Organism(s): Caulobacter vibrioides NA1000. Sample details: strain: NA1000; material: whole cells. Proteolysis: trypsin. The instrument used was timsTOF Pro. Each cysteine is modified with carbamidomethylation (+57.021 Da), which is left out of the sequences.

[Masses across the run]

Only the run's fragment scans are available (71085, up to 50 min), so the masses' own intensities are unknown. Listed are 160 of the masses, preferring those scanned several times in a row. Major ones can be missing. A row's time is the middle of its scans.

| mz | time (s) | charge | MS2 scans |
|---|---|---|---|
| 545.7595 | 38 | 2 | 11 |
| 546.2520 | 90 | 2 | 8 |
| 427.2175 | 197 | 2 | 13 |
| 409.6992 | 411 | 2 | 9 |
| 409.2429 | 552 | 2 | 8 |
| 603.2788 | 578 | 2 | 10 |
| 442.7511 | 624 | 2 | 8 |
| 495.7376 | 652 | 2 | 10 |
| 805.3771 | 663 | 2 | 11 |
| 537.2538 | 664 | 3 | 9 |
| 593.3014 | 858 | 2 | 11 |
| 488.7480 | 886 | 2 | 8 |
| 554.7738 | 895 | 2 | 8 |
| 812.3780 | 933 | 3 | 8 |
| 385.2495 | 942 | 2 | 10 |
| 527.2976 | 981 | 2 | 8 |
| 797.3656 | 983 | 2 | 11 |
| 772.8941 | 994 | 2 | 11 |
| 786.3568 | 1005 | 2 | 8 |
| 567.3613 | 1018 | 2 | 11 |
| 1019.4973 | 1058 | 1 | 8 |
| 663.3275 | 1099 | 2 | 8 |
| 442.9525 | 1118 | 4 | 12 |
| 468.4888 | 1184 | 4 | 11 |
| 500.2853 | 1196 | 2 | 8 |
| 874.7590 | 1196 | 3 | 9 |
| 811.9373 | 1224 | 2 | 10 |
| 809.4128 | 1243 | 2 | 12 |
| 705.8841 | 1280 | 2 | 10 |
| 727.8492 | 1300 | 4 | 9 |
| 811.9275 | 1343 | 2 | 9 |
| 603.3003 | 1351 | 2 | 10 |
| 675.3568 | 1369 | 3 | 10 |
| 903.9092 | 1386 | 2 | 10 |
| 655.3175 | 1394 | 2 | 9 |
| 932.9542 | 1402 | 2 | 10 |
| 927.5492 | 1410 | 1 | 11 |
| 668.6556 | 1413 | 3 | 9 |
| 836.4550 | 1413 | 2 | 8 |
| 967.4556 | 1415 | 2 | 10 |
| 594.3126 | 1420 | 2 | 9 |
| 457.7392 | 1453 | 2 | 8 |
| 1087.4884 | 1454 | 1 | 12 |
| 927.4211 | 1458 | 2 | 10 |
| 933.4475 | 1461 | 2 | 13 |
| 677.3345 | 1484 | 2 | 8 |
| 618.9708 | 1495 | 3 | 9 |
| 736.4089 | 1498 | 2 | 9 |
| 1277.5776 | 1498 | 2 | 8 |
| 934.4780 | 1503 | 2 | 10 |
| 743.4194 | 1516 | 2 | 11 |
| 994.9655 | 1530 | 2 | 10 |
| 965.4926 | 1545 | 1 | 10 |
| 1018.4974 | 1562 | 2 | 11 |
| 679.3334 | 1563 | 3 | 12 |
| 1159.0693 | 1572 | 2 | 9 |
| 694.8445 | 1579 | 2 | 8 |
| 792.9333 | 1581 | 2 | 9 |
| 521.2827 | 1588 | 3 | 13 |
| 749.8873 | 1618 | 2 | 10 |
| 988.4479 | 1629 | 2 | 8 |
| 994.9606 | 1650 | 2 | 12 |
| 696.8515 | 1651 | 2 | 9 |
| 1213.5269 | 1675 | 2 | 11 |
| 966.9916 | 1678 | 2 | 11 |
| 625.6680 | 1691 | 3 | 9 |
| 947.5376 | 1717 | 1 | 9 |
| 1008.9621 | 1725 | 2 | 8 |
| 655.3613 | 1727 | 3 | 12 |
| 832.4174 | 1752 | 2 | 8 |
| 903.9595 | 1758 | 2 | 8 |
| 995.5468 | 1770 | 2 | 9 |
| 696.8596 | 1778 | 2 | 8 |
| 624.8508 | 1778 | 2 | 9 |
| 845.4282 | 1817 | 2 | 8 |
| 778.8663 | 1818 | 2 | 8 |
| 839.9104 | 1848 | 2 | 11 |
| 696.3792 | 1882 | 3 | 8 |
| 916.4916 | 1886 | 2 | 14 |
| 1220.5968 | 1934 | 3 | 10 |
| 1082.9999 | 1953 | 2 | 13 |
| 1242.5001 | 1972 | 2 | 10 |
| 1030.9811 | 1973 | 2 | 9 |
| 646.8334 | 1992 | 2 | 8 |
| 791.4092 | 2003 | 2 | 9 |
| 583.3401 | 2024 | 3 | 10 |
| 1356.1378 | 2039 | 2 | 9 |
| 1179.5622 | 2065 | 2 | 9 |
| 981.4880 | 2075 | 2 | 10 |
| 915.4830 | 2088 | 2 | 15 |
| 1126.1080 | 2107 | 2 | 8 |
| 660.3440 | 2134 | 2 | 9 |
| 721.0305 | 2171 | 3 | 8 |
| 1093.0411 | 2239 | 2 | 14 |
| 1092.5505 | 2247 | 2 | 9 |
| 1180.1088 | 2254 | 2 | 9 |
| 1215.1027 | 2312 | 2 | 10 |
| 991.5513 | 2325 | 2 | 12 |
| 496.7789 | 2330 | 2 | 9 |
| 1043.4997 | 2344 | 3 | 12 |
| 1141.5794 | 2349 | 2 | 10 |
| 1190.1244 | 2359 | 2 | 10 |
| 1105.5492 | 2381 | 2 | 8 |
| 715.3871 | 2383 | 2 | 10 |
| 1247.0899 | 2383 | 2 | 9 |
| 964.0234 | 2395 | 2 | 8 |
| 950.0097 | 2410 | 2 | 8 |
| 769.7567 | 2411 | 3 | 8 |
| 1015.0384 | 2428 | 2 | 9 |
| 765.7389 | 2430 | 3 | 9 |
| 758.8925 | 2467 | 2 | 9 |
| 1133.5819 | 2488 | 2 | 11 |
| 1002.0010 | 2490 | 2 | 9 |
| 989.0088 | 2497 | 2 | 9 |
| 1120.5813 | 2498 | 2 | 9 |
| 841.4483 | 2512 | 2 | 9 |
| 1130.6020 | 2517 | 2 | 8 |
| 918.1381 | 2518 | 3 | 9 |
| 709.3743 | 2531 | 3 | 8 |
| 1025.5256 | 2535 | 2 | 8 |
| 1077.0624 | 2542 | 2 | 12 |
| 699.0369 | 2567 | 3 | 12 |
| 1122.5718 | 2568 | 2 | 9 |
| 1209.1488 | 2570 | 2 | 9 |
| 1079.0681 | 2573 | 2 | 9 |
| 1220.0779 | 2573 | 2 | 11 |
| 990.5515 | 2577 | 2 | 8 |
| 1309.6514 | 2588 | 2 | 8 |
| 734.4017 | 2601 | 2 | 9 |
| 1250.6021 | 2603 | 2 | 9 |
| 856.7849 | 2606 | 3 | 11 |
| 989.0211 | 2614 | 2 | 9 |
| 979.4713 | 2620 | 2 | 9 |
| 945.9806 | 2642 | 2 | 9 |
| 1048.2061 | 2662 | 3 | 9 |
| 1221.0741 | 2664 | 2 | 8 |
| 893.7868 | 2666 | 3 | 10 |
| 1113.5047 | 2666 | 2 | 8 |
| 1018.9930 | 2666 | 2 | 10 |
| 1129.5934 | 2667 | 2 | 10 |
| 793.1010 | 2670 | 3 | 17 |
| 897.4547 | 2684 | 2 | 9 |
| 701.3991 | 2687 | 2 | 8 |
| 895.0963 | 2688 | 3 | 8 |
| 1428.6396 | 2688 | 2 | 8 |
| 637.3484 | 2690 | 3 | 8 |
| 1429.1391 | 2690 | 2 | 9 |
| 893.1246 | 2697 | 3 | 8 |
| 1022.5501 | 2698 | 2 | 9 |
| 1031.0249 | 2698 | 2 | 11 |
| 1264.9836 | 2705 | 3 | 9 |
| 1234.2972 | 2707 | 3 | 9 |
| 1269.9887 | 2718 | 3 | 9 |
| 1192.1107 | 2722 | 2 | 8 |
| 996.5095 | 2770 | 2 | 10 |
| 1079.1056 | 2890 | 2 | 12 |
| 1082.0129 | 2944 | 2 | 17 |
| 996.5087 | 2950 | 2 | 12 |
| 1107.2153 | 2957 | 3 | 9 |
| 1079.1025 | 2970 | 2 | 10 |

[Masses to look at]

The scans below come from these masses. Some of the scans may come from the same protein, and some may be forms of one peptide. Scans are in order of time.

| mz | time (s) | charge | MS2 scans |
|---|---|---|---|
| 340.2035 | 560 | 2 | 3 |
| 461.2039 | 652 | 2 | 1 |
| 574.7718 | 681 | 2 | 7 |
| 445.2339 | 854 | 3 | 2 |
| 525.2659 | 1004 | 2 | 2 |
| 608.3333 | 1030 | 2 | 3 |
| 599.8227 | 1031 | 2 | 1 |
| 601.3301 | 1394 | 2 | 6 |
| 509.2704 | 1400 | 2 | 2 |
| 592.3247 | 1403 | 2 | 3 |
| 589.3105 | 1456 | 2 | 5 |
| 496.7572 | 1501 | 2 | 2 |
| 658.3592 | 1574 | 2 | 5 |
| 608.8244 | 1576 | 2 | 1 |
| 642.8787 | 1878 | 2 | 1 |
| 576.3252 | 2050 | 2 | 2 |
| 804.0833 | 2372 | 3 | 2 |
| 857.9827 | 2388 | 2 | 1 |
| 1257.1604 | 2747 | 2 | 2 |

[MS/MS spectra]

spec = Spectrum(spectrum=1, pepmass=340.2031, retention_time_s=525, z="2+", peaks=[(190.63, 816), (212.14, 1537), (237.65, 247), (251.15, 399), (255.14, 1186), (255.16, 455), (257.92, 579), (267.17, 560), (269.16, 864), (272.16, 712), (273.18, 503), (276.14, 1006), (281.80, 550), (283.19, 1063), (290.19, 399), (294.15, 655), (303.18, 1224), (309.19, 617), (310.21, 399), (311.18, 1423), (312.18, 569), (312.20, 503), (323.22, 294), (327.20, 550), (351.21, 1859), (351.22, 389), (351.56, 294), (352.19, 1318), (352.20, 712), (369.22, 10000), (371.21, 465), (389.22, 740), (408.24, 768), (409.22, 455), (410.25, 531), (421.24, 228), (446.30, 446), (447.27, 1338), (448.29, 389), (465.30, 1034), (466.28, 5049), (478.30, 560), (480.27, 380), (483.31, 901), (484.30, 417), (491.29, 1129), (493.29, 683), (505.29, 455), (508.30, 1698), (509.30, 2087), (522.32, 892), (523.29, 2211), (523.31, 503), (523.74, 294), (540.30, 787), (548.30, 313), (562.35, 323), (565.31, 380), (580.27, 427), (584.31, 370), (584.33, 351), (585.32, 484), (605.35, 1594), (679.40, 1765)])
Assignment: no peptide assigned

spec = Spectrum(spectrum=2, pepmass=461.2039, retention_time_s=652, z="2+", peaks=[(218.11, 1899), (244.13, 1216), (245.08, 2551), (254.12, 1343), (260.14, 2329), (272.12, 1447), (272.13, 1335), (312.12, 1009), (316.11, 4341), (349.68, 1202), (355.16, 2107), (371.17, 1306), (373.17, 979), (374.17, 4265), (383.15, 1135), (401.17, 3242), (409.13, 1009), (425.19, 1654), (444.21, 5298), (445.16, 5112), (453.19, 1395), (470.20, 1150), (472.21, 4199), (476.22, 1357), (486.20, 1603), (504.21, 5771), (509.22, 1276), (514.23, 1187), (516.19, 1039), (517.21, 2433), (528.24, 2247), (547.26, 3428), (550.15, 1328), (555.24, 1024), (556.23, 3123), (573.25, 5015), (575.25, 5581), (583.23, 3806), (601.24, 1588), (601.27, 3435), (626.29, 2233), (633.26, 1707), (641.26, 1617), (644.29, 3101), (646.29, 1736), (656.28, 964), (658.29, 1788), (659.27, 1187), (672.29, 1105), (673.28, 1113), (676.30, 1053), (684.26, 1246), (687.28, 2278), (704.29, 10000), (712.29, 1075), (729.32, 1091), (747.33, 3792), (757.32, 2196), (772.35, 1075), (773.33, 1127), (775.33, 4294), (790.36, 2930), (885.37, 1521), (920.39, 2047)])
Assignment: MKDEAEAQ
Match confidence: high
Alternative assignments: -
Protein: ATP synthase subunit b (atpF, A0A0H3C3F7)
Matched peaks:
- 704.29: b6
- 504.21: b4
- 575.25: b5
- 444.21: int(KDEA)
- 445.16: int(DEAE)
- 316.11: int(DEA)
- 775.33: b7
- 747.33: a7
- 401.17: y4-NH3
- 790.36: y7
- 260.14: b2
- 687.28: b6-NH3
- 757.32: b7-H2O
- 218.11: y2
- 486.20: b4-H2O
- 773.33: y7-NH3
- 772.35: y7-H2O
- 676.30: a6

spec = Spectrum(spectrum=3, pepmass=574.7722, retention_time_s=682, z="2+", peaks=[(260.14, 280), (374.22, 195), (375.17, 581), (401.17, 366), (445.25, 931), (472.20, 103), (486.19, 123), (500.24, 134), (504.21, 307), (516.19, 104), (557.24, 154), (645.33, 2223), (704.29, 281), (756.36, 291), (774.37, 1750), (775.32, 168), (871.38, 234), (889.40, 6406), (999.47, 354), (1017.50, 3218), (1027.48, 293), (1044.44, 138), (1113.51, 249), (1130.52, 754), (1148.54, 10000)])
Relative to scan 2, this peptide measures about 227.14 Da heavier. The peaks in common include scan 2's b2, b4, b6 and b7. Moved by the same mass: that scan's y2 to 445.25 (y4 here), y7 to 1017.50 (y9 here).
Assignment: MKDEAEAQAR
Match confidence: high
Alternative assignments: -
Protein: ATP synthase subunit b (atpF, A0A0H3C3F7)
Matched peaks:
- 1148.54: p
- 889.40: y8
- 1017.50: y9
- 645.33: y6
- 774.37: y7
- 445.25: y4
- 375.17: b3
- 401.17: int(EAEA)
- 504.21: b4
- 756.36: y7-H2O
- 704.29: b6
- 260.14: b2
- 871.38: y8-H2O
- 374.22: y3
- 775.32: b7
- 557.24: b5-H2O

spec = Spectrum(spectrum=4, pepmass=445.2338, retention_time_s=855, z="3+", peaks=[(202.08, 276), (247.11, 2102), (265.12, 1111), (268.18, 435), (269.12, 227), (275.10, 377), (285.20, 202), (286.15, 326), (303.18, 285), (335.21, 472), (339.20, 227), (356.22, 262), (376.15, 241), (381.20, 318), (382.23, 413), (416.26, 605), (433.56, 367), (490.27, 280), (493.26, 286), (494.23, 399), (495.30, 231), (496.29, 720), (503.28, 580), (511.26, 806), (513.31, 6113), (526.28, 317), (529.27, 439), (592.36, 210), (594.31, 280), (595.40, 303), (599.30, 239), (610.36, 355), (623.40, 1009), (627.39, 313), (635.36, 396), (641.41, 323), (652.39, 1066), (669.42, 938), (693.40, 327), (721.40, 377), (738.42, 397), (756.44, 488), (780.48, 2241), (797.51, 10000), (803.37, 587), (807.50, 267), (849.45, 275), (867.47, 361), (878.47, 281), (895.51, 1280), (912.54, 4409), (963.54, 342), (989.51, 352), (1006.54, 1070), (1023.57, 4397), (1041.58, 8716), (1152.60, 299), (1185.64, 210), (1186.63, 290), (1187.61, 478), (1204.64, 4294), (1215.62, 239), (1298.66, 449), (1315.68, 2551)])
Assignment: EYEDKRPLQR
Match confidence: high
Alternative assignments: -
Protein: Glutathione S-transferase (CCNA_01376, A0A0H3C976)
Matched peaks:
- 797.51: y6
- 1041.58: y8
- 513.31: y4
- 912.54: y7
- 1023.57: y8-H2O
- 1204.64: y9
- 780.48: y6-NH3
- 895.51: y7-NH3
- 265.12: a2
- 652.39: y5-NH3
- 669.42: y5
- 496.29: y4-NH3
- 416.26: y3
- 803.37: b6-H2O
- 1187.61: y9-NH3
- 335.21: y5++
- 529.27: int(EDKR)
- 275.10: b2-H2O
- 286.15: y2-NH3
- 1186.63: y9-H2O
- 303.18: y2
- 594.31: y9-NH3++
- 495.30: y4-H2O
- 339.20: int(PLQ)
- 285.20: int(KR)

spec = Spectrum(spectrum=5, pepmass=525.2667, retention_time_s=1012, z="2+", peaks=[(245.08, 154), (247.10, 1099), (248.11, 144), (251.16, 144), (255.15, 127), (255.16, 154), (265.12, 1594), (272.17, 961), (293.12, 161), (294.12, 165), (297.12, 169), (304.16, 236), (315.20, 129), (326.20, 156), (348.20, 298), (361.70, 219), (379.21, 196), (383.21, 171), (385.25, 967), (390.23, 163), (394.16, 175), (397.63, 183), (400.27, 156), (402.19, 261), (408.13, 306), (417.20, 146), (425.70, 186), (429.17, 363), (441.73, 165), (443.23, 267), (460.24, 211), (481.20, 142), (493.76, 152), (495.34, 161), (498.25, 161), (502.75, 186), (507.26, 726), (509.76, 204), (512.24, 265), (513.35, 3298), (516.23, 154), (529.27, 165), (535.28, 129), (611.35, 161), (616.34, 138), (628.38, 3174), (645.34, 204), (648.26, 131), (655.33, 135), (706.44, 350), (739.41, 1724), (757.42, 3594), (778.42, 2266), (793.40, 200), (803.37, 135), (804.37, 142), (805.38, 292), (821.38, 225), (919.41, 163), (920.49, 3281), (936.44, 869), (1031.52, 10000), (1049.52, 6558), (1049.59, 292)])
Relative to scan 4, this peptide measures about 284.16 Da lighter. Shifted by that mass: scan 4's y5 to 385.25 (y3 here), y6 to 513.35 (y4 here), y7 to 628.38 (y5 here), y8 to 757.42 (y6 here), y9 to 920.49 (y7 here).
Assignment: EYEDKRPL
Match confidence: high
Alternative assignments: -
Protein: Glutathione S-transferase (CCNA_01376, A0A0H3C976)
Matched peaks:
- 1049.52: p
- 757.42: y6
- 513.35: y4
- 920.49: y7
- 628.38: y5
- 739.41: y6-H2O
- 265.12: a2
- 385.25: y3
- 402.19: b6-H2O++
- 821.38: b6
- 379.21: y6++
- 394.16: a3
- 529.27: int(EDKR)
- 293.12: b2
- 495.34: y4-H2O
- 611.35: y5-NH3
- 803.37: b6-H2O

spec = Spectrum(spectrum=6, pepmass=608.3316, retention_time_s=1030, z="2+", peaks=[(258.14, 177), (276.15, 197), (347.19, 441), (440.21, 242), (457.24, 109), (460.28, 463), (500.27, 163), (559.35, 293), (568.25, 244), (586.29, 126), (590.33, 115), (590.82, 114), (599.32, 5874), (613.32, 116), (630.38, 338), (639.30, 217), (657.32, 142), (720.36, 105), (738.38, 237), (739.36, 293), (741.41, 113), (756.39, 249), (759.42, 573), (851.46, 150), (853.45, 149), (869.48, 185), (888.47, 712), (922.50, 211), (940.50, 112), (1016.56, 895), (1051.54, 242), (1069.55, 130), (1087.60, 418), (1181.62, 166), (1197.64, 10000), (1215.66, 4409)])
Assignment: QAKEEAVLAEK
Match confidence: high
Alternative assignments: -
Protein: ATP synthase subunit b (atpF, A0A0H3C3F7)
Matched peaks:
- 599.32: p-H2O++
- 1215.66: p
- 1016.56: y9
- 888.47: y8
- 759.42: y7
- 460.28: y4
- 347.19: y3
- 1087.60: y10
- 630.38: y6
- 739.36: b7-NH3
- 559.35: y5
- 756.39: b7
- 1051.54: b10-H2O
- 440.21: b4-NH3
- 738.38: b7-H2O
- 922.50: b9-H2O
- 276.15: y2
- 869.48: b8
- 258.14: y2-H2O
- 500.27: y9-NH3++
- 851.46: b8-H2O
- 657.32: b6
- 1069.55: b10
- 586.29: b5
- 741.41: y7-H2O
- 940.50: b9
- 457.24: b4

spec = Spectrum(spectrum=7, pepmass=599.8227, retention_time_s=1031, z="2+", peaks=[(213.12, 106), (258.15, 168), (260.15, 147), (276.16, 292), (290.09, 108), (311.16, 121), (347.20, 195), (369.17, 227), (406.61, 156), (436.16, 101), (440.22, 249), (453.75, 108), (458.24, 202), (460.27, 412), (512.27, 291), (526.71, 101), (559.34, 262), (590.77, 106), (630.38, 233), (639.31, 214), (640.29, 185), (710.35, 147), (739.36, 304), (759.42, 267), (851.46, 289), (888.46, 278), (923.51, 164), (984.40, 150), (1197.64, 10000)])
Relative to scan 6, this peptide measures about 17.02 Da lighter. The peaks in common include that scan's y2, y3, y4, y5, y6, y7 and y8. Shifted by that mass: scan 6's b4 to 440.22, b6 to 640.29, b7 to 739.36.
Assignment: [-17.0265]-QAKEEAVLAEK
Match confidence: fairly high
Alternative assignments: -
Protein: ATP synthase subunit b (atpF, A0A0H3C3F7)
Matched peaks:
- 460.27: y4
- 739.36: b7
- 276.16: y2
- 888.46: y8
- 759.42: y7
- 559.34: y5
- 440.22: b4
- 630.38: y6
- 347.20: y3
- 640.29: b6
- 258.15: y2-H2O

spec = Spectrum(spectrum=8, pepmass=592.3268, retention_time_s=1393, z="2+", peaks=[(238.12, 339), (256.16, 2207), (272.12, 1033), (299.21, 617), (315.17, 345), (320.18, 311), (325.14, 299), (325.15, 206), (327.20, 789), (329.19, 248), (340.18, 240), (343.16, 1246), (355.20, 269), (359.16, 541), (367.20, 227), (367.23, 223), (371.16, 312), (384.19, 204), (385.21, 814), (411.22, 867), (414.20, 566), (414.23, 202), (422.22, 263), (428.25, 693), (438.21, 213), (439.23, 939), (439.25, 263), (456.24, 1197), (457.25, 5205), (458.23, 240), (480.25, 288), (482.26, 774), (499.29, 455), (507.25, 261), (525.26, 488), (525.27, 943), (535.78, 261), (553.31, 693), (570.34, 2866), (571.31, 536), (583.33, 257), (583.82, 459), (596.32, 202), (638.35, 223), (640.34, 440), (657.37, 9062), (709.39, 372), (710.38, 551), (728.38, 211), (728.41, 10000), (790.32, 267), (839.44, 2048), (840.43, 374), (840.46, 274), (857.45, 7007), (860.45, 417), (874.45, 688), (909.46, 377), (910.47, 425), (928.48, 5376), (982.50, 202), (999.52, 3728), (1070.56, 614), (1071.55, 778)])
Assignment: LAAAEASIQT[-18.0106]AR
Match confidence: fairly high
Alternative assignments: -
Protein: ATP synthase subunit b (atpF, A0A0H3C3F7)
Matched peaks:
- 728.41: y7
- 657.37: y6
- 857.45: y8
- 928.48: y9
- 457.25: y4
- 999.52: y10
- 570.34: y5
- 256.16: b3
- 839.44: y8-H2O
- 343.16: int(AAAE)
- 456.24: b5
- 272.12: int(AAE)
- 327.20: b4
- 428.25: a5
- 553.31: y5-NH3
- 299.21: a4
- 1070.56: y11
- 359.16: int(AEAS)
- 583.82: p-NH3++
- 640.34: y6-NH3
- 910.47: y9-H2O
- 840.43: y8-NH3
- 709.39: b8-H2O
- 320.18: y6-H2O++
- 535.78: y11++
- 583.33: p-H2O++
- 329.19: y3
- 982.50: y10-NH3

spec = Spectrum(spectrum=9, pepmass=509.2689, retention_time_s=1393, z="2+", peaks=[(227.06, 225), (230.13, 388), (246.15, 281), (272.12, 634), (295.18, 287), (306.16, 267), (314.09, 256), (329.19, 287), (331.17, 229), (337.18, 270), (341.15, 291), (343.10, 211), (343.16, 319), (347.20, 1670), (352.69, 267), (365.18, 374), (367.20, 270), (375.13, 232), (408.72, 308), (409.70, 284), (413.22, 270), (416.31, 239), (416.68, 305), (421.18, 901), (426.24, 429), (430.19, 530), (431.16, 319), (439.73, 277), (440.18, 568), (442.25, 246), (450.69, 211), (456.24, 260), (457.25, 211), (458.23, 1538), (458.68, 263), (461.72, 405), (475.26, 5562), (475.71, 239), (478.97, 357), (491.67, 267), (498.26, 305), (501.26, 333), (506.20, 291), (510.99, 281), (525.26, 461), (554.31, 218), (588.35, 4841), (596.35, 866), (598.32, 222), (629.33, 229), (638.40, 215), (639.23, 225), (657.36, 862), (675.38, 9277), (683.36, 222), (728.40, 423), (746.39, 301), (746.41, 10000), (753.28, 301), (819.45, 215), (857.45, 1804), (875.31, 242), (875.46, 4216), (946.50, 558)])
Assignment: AAEASIQTAR
Match confidence: high
Alternative assignments: -
Protein: ATP synthase subunit b (atpF, A0A0H3C3F7)
Matched peaks:
- 746.41: y7
- 675.38: y6
- 475.26: y4
- 588.35: y5
- 875.46: y8
- 857.45: y8-H2O
- 347.20: y3
- 458.23: y4-NH3
- 657.36: y6-H2O
- 272.12: b3
- 946.50: y9
- 430.19: b5
- 525.26: b6-H2O
- 728.40: y7-H2O
- 343.16: b4
- 329.19: y6-H2O++
- 246.15: y2
- 457.25: y4-H2O

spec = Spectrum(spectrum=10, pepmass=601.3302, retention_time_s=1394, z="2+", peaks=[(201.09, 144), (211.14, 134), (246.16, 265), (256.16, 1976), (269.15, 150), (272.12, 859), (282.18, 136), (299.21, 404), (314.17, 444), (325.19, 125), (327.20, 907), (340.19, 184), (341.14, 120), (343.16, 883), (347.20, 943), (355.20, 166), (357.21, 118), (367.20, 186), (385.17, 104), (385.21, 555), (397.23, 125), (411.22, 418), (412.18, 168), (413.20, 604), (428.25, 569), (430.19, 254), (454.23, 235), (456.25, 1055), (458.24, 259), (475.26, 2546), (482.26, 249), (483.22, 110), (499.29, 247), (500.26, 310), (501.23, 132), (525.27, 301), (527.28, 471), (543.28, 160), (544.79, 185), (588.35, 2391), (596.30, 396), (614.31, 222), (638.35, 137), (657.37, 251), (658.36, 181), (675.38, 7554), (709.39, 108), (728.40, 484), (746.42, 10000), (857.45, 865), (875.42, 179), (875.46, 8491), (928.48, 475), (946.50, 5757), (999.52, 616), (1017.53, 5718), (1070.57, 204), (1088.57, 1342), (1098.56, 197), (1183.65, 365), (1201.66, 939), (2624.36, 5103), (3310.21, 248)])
Against scan 8, this peptide measures about 18.01 Da heavier. The peaks in common include that scan's b3, b4 and b5. Moved by the same mass: that scan's y3 to 347.20, y4 to 475.26, y5 to 588.35, y6 to 675.38, y7 to 746.42.
Assignment: LAAAEASIQTAR
Match confidence: high
Alternative assignments: -
Protein: ATP synthase subunit b (atpF, A0A0H3C3F7)
Matched peaks:
- 746.42: y7
- 875.46: y8
- 675.38: y6
- 946.50: y9
- 1017.53: y10
- 475.26: y4
- 588.35: y5
- 256.16: b3
- 1088.57: y11
- 456.25: b5
- 347.20: y3
- 1201.66: p
- 327.20: b4
- 343.16: int(AAAE)
- 857.45: y8-H2O
- 272.12: int(AAE)
- 999.52: y10-H2O
- 428.25: a5
- 728.40: y7-H2O
- 928.48: y9-H2O
- 527.28: b6
- 299.21: a4
- 596.30: b7-H2O
- 500.26: y10-H2O++
- 246.16: y2
- 458.24: y4-NH3
- 657.37: y6-H2O
- 499.29: a6
- 614.31: b7
- 1070.57: y11-H2O
- 544.79: y11++
- 658.36: y6-NH3
- 201.09: int(AE)
- 709.39: b8-H2O

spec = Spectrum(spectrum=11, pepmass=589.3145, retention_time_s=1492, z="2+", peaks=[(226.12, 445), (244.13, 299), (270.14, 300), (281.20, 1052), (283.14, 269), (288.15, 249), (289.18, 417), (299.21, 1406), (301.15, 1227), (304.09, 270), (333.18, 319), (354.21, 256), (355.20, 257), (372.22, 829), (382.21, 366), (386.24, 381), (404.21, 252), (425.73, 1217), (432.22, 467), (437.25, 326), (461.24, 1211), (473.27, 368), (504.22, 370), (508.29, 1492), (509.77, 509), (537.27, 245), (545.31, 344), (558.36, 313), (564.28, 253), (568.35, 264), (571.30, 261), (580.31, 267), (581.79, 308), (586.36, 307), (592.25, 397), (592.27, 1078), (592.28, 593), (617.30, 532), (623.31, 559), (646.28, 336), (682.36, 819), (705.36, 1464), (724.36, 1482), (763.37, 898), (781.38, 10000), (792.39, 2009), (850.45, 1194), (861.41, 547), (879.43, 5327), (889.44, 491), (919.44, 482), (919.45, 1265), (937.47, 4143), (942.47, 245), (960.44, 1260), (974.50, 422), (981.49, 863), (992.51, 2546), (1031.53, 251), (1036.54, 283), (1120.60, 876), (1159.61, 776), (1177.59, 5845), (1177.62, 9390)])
Assignment: GKLSSIMGDAAK
Match confidence: high
Alternative assignments: -
Protein: Sec-independent protein translocase protein TatA (tatA, B8GX57)
Matched peaks:
- 1177.62: p
- 879.43: y9
- 992.51: y10
- 792.39: y8
- 705.36: y7
- 299.21: b3
- 461.24: y5
- 592.27: y6
- 281.20: b3-H2O
- 1120.60: y11
- 861.41: y9-H2O
- 889.44: b9
- 974.50: y10-H2O
- 289.18: y3
- 386.24: b4
- 473.27: b5
- 558.36: a6
- 586.36: b6
- 270.14: int(LSS-H2O)
- 580.31: p-H2O++
- 568.35: b6-H2O
- 404.21: y4
- 1031.53: b11
- 288.15: int(LSS)
- 942.47: b10-H2O

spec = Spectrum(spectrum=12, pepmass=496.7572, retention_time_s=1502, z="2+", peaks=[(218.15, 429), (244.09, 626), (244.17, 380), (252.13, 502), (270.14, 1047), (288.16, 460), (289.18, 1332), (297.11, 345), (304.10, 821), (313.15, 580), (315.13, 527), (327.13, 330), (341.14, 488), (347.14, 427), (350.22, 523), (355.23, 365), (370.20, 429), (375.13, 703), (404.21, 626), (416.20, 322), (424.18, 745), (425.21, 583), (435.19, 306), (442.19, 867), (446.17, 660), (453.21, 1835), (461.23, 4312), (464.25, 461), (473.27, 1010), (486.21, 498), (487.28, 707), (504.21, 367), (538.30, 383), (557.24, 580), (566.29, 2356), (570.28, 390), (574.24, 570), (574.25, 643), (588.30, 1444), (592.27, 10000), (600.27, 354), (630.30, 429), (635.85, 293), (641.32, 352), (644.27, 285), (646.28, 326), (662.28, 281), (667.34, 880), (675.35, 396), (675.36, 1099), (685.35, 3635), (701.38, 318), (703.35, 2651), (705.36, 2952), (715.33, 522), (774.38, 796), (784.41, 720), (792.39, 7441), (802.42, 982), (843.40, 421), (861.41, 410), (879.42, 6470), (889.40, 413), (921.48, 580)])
Against scan 11, the neutral mass is about 185.11 Da lighter. Recurring here: scan 11's y3, y4, y5, y6, y7, y8 and y9. Shifted by that mass: that scan's b5 to 288.16 (b3 here).
Assignment: LSSIMGDAAK
Match confidence: high
Alternative assignments: -
Protein: Sec-independent protein translocase protein TatA (tatA, B8GX57)
Matched peaks:
- 592.27: y6
- 792.39: y8
- 879.42: y9
- 461.23: y5
- 705.36: y7
- 289.18: y3
- 270.14: b3-H2O
- 304.10: int(MGD)
- 774.38: y8-H2O
- 375.13: int(MGDA)
- 244.09: int(GDA)
- 404.21: y4
- 315.13: int(GDAA)
- 288.16: b3
- 218.15: y2
- 861.41: y9-H2O
Probable co-eluting peptide: TDVHIHVPDGATPK, charge 3, m/z 496.26; its peaks: y2 244.17, b4 453.21, y5 473.27, b5 566.29, y6 588.30, y7 685.35, b6 703.35, y8 784.41, b7 802.42, y9 921.48

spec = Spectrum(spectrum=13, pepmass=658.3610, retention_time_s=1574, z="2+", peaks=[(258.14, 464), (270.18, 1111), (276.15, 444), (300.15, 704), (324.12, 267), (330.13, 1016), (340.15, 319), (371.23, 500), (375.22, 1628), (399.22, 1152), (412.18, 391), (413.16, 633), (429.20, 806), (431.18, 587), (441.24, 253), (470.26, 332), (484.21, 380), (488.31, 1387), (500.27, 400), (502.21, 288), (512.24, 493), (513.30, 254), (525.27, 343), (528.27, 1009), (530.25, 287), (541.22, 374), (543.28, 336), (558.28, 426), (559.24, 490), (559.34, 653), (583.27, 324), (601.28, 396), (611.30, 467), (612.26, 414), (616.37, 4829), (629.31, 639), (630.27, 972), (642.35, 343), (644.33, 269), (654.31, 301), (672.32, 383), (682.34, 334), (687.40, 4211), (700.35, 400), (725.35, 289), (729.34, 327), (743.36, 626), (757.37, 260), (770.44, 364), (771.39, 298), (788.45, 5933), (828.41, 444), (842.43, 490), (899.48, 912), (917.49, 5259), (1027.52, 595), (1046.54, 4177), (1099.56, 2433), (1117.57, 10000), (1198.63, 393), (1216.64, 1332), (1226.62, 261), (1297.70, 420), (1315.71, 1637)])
Assignment: VVAEETAGAIVEK
Match confidence: high
Alternative assignments: -
Protein: ATP synthase subunit b (atpF, A0A0H3C3F7)
Matched peaks:
- 1117.57: y11
- 788.45: y8
- 917.49: y9
- 616.37: y6
- 687.40: y7
- 1046.54: y10
- 1099.56: y11-H2O
- 1315.71: p
- 375.22: y3
- 488.31: y4
- 1216.64: y12
- 399.22: b4
- 270.18: b3
- 330.13: int(AEE)
- 528.27: b5
- 899.48: y9-H2O
- 429.20: int(VAEE)
- 300.15: int(VAE)
- 559.34: y5
- 629.31: b6
- 431.18: int(AEET)
- 371.23: a4
- 611.30: b6-H2O
- 258.14: y2-H2O
- 276.15: y2
- 828.41: b9
- 700.35: b7
- 500.27: a5
- 1198.63: y12-H2O
- 770.44: y8-H2O
- 682.34: b7-H2O
- 757.37: b8

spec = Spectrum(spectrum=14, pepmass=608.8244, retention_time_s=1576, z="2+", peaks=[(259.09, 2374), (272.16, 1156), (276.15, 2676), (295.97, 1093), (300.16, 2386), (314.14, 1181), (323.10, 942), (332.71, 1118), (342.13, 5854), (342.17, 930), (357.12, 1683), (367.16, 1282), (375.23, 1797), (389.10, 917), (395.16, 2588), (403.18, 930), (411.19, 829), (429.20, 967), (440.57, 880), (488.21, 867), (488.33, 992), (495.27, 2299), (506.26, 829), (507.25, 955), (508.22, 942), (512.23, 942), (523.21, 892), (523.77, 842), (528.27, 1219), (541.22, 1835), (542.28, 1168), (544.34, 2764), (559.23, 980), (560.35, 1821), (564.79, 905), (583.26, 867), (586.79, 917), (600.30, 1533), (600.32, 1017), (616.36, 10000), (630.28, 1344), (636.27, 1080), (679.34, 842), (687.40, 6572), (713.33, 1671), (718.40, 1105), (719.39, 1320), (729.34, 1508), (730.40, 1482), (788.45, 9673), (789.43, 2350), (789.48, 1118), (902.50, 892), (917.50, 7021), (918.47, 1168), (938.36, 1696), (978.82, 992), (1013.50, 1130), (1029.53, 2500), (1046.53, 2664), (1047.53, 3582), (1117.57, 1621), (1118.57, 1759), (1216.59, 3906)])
Relative to scan 13, the neutral mass is about 99.07 Da lighter. The peaks in common include that scan's y2, y3, y6, y7, y8, y9, y10 and y11. Shifted by that mass: scan 13's b4 to 300.16 (b3 here), b5 to 429.20 (b4 here), b9 to 729.34 (b8 here).
Assignment: VAEETAGAIVEK
Match confidence: high
Alternative assignments: -
Protein: ATP synthase subunit b (atpF, A0A0H3C3F7)
Matched peaks:
- 616.36: y6
- 788.45: y8
- 917.50: y9
- 687.40: y7
- 276.15: y2
- 1046.53: y10
- 300.16: b3
- 259.09: int(EE)
- 375.23: y3
- 1118.57: y11 iso1
- 1117.57: y11
- 600.30: p-NH3++
- 729.34: b8
- 272.16: a3
- 429.20: b4
- 512.23: b5-H2O
- 583.26: b6-H2O
- 523.77: y10++
- 411.19: b4-H2O

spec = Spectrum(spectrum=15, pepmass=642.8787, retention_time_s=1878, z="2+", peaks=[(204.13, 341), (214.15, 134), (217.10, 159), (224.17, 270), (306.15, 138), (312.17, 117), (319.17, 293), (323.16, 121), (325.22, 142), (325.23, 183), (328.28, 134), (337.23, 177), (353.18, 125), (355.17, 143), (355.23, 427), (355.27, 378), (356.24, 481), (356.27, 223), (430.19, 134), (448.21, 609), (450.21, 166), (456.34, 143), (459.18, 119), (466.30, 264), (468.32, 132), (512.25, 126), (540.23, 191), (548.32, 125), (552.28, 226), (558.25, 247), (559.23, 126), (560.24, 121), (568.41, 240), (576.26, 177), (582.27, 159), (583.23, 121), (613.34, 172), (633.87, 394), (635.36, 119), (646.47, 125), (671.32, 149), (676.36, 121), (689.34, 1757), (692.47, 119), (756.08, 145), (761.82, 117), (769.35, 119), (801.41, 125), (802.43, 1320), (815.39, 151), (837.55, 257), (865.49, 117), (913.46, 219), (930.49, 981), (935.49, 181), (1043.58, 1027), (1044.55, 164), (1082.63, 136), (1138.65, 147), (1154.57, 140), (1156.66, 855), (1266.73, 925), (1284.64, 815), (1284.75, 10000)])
Assignment: KILQILQEDGK
Match confidence: high
Alternative assignments: -
Protein: AsnC-family transcriptional regulator (CCNA_02618, A0A0H3C9J5)
Matched peaks:
- 1284.75: p
- 689.34: y6
- 802.43: y7
- 1043.58: y9
- 930.49: y8
- 1156.66: y10
- 448.21: y4
- 355.23: int(ILQ)
- 633.87: p-H2O++
- 355.27: b3
- 204.13: y2
- 319.17: y3
- 224.17: b2-H2O
- 466.30: b4-NH3
- 837.55: b7
- 558.25: y5-H2O
- 913.46: y8-NH3
- 576.26: y5
- 1138.65: b10
- 430.19: y4-H2O
- 468.32: int(ILQI)
- 559.23: y5-NH3
- 692.47: b6-NH3

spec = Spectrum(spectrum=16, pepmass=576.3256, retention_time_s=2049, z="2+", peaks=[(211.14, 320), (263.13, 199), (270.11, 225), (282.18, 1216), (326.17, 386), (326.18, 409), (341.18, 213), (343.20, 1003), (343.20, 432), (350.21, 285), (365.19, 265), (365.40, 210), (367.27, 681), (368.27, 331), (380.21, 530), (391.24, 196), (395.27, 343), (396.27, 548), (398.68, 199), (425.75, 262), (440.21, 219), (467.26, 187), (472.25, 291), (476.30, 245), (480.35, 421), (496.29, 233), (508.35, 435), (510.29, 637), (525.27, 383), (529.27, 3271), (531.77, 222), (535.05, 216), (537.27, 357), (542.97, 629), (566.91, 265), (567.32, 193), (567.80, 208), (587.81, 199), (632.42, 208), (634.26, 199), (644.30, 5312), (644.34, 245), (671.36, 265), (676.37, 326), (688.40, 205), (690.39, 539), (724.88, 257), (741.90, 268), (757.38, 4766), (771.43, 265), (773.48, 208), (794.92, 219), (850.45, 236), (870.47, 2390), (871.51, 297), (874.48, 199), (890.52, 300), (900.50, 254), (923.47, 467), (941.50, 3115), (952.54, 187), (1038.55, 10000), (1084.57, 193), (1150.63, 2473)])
Assignment: IPAILDGEPAR
Match confidence: high
Alternative assignments: -
Protein: Diacylglycerol kinase related protein (CCNA_03670, A0A0H3CCS9)
Matched peaks:
- 1038.55: y10
- 644.30: y6
- 757.38: y7
- 529.27: y5
- 941.50: y9
- 870.47: y8
- 282.18: b3
- 367.27: a4
- 510.29: int(PAILD)
- 508.35: b5
- 343.20: y3
- 480.35: a5
- 326.18: y3-NH3
- 395.27: b4
- 211.14: b2
- 472.25: y4
- 567.32: p-H2O++

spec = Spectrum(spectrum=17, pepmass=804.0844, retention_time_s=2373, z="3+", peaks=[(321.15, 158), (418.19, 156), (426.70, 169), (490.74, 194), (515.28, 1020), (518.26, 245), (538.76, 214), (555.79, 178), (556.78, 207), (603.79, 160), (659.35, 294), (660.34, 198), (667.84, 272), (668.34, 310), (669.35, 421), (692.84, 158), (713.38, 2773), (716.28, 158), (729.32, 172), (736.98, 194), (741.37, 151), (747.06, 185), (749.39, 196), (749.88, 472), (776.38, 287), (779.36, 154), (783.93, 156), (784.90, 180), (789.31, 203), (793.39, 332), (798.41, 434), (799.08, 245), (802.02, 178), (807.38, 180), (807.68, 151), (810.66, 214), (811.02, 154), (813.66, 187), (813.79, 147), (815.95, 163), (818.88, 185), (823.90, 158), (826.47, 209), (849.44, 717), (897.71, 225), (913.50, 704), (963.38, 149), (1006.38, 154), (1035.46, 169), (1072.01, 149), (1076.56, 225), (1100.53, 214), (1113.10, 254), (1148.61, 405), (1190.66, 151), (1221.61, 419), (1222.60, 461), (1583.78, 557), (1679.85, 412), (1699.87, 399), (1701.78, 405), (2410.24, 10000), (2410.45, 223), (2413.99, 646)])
Assignment: WPAERPDQIQLYSLPTPN[+0.9840]GVK
Match confidence: medium
Alternative assignments: -
Protein: Glutathione S-transferase (CCNA_01376, A0A0H3C976), if the peptide is right
Matched peaks:
- 2410.24: p
- 713.38: y7
- 515.28: y5
- 849.44: b14++
- 913.50: y9
- 798.41: p-NH3+++
- 1221.61: b10
- 1679.85: b14-H2O
- 659.35: y12++
- 667.84: b11++
- 1076.56: y10
- 538.76: b9-NH3++
- 826.47: y8
- 749.39: b12++
- 490.74: b8++
- 426.70: b7++
- 418.19: b7-NH3++

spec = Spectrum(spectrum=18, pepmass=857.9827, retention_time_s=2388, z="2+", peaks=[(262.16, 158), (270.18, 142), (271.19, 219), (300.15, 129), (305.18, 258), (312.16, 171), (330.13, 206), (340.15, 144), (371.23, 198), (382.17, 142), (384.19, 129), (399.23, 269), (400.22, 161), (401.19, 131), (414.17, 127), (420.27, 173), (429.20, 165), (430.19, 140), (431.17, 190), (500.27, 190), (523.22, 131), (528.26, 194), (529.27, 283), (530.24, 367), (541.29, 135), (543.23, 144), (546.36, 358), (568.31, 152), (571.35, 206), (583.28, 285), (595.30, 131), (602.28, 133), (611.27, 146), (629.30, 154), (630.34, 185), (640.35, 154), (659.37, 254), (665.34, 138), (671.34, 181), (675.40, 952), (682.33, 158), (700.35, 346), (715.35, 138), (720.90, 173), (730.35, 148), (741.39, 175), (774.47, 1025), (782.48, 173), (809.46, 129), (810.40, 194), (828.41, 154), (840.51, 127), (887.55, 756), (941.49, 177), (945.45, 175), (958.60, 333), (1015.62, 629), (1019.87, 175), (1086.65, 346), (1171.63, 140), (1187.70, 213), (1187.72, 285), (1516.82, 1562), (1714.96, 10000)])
Against scan 13, the neutral mass is about 399.24 Da heavier. Recurring here: that scan's b3, b4, b5, b7 and b9. Shifted by that mass: scan 13's y2 to 675.40 (y6 here), y3 to 774.47 (y7 here), y4 to 887.55 (y8 here), y5 to 958.60 (y9 here), y6 to 1015.62 (y10 here).
Assignment: VVAEETAGAIVEKLTGK
Match confidence: high
Alternative assignments: -
Protein: ATP synthase subunit b (atpF, A0A0H3C3F7)
Matched peaks:
- 1714.96: p
- 1516.82: y15
- 774.47: y7
- 675.40: y6
- 887.55: y8
- 1015.62: y10
- 546.36: y5
- 700.35: b7
- 1086.65: y11
- 958.60: y9
- 399.23: b4
- 305.18: y3
- 1187.70: y12
- 330.13: int(AEE)
- 371.23: a4
- 528.26: b5
- 810.40: b9-H2O
- 431.17: int(AEET)
- 500.27: a5
- 941.49: b10
- 429.20: int(VAEE)
- 682.33: b7-H2O
- 640.35: b13-H2O++
- 828.41: b9
- 270.18: b3

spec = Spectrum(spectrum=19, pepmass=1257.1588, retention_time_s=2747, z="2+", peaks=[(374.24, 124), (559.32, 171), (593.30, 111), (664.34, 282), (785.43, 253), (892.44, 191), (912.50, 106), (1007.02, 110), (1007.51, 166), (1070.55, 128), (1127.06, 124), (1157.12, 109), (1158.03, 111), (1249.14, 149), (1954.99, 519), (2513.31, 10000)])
Assignment: IFLQGPGAGAGPTAAAVAADIADVMTK
Match confidence: fairly high
Alternative assignments: -
Protein: Homoserine dehydrogenase (CCNA_01447, A0A0H3C7Y3)
Matched peaks:
- 2513.31: p
- 1954.99: y22
- 664.34: y6
- 892.44: y8
- 559.32: b5
- 1070.55: y24++
- 374.24: b3
- 1127.06: y25++
- 593.30: y5
- 912.50: b10

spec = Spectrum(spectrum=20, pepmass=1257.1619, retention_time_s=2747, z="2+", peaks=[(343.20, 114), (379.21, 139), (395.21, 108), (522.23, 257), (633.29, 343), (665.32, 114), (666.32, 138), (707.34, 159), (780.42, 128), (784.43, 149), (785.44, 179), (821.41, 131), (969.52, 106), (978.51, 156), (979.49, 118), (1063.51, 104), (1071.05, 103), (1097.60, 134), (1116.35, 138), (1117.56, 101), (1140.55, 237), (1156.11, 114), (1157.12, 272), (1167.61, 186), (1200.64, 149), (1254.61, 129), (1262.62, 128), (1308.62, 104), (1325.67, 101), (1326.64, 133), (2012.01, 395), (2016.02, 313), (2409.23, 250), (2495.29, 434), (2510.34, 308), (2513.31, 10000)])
Assignment: IFLQGPGAGAGPTAAAVAADIADVMTK
Match confidence: low
Alternative assignments: -
Protein: Homoserine dehydrogenase (CCNA_01447, A0A0H3C7Y3), if the peptide is right
Matched peaks:
- 2513.31: p
- 2012.01: y23
- 1167.61: b13
- 784.43: b8
- 379.21: y3
- 969.52: b11

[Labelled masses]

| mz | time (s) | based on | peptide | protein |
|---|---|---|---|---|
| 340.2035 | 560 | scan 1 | unknown | - |
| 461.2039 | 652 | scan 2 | MKDEAEAQ | atpF |
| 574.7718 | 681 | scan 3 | MKDEAEAQAR | atpF |
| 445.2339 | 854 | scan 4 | EYEDKRPLQR | Glutathione S-transferase (A0A0H3C976) |
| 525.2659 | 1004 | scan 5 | EYEDKRPL | Glutathione S-transferase (A0A0H3C976) |
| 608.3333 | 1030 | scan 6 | QAKEEAVLAEK | atpF |
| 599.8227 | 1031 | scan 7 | [-17.0265]-QAKEEAVLAEK | atpF |
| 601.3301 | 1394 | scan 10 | LAAAEASIQTAR | atpF |
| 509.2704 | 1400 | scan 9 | AAEASIQTAR | atpF |
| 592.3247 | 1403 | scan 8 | LAAAEASIQT[-18.0106]AR | atpF |
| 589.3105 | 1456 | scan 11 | GKLSSIMGDAAK | tatA |
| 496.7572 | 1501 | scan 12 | LSSIMGDAAK | tatA |
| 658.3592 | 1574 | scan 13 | VVAEETAGAIVEK | atpF |
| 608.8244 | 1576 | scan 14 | VAEETAGAIVEK | atpF |
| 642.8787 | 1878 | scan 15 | KILQILQEDGK | AsnC-family transcriptional regulator (A0A0H3C9J5) |
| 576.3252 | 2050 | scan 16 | IPAILDGEPAR | Diacylglycerol kinase related protein (A0A0H3CCS9) |
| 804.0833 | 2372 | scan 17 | WPAERPDQIQLYSLPTPN[+0.9840]GVK (uncertain) | Glutathione S-transferase (A0A0H3C976), if the peptide is right |
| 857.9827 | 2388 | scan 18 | VVAEETAGAIVEKLTGK | atpF |
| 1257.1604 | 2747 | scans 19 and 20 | IFLQGPGAGAGPTAAAVAADIADVMTK | Homoserine dehydrogenase (A0A0H3C7Y3) |

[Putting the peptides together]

- Scans 2, 3, 6, 7, 8, 9, 10, 13, 14 and 18: 8 peptides of ATP synthase subunit b (atpF, A0A0H3C3F7). These scans cover residues 77-86, 118-140 and 149-165 of its 177 residues.
- Scans 4 and 5: 2 peptides of Glutathione S-transferase (CCNA_01376, A0A0H3C976). These scans cover residues 143-152 of its 234 residues. Scan 17 may belong here too.
- Scans 11 and 12: 2 peptides of Sec-independent protein translocase protein TatA (tatA, B8GX57). These scans cover residues 24-35 of its 74 residues.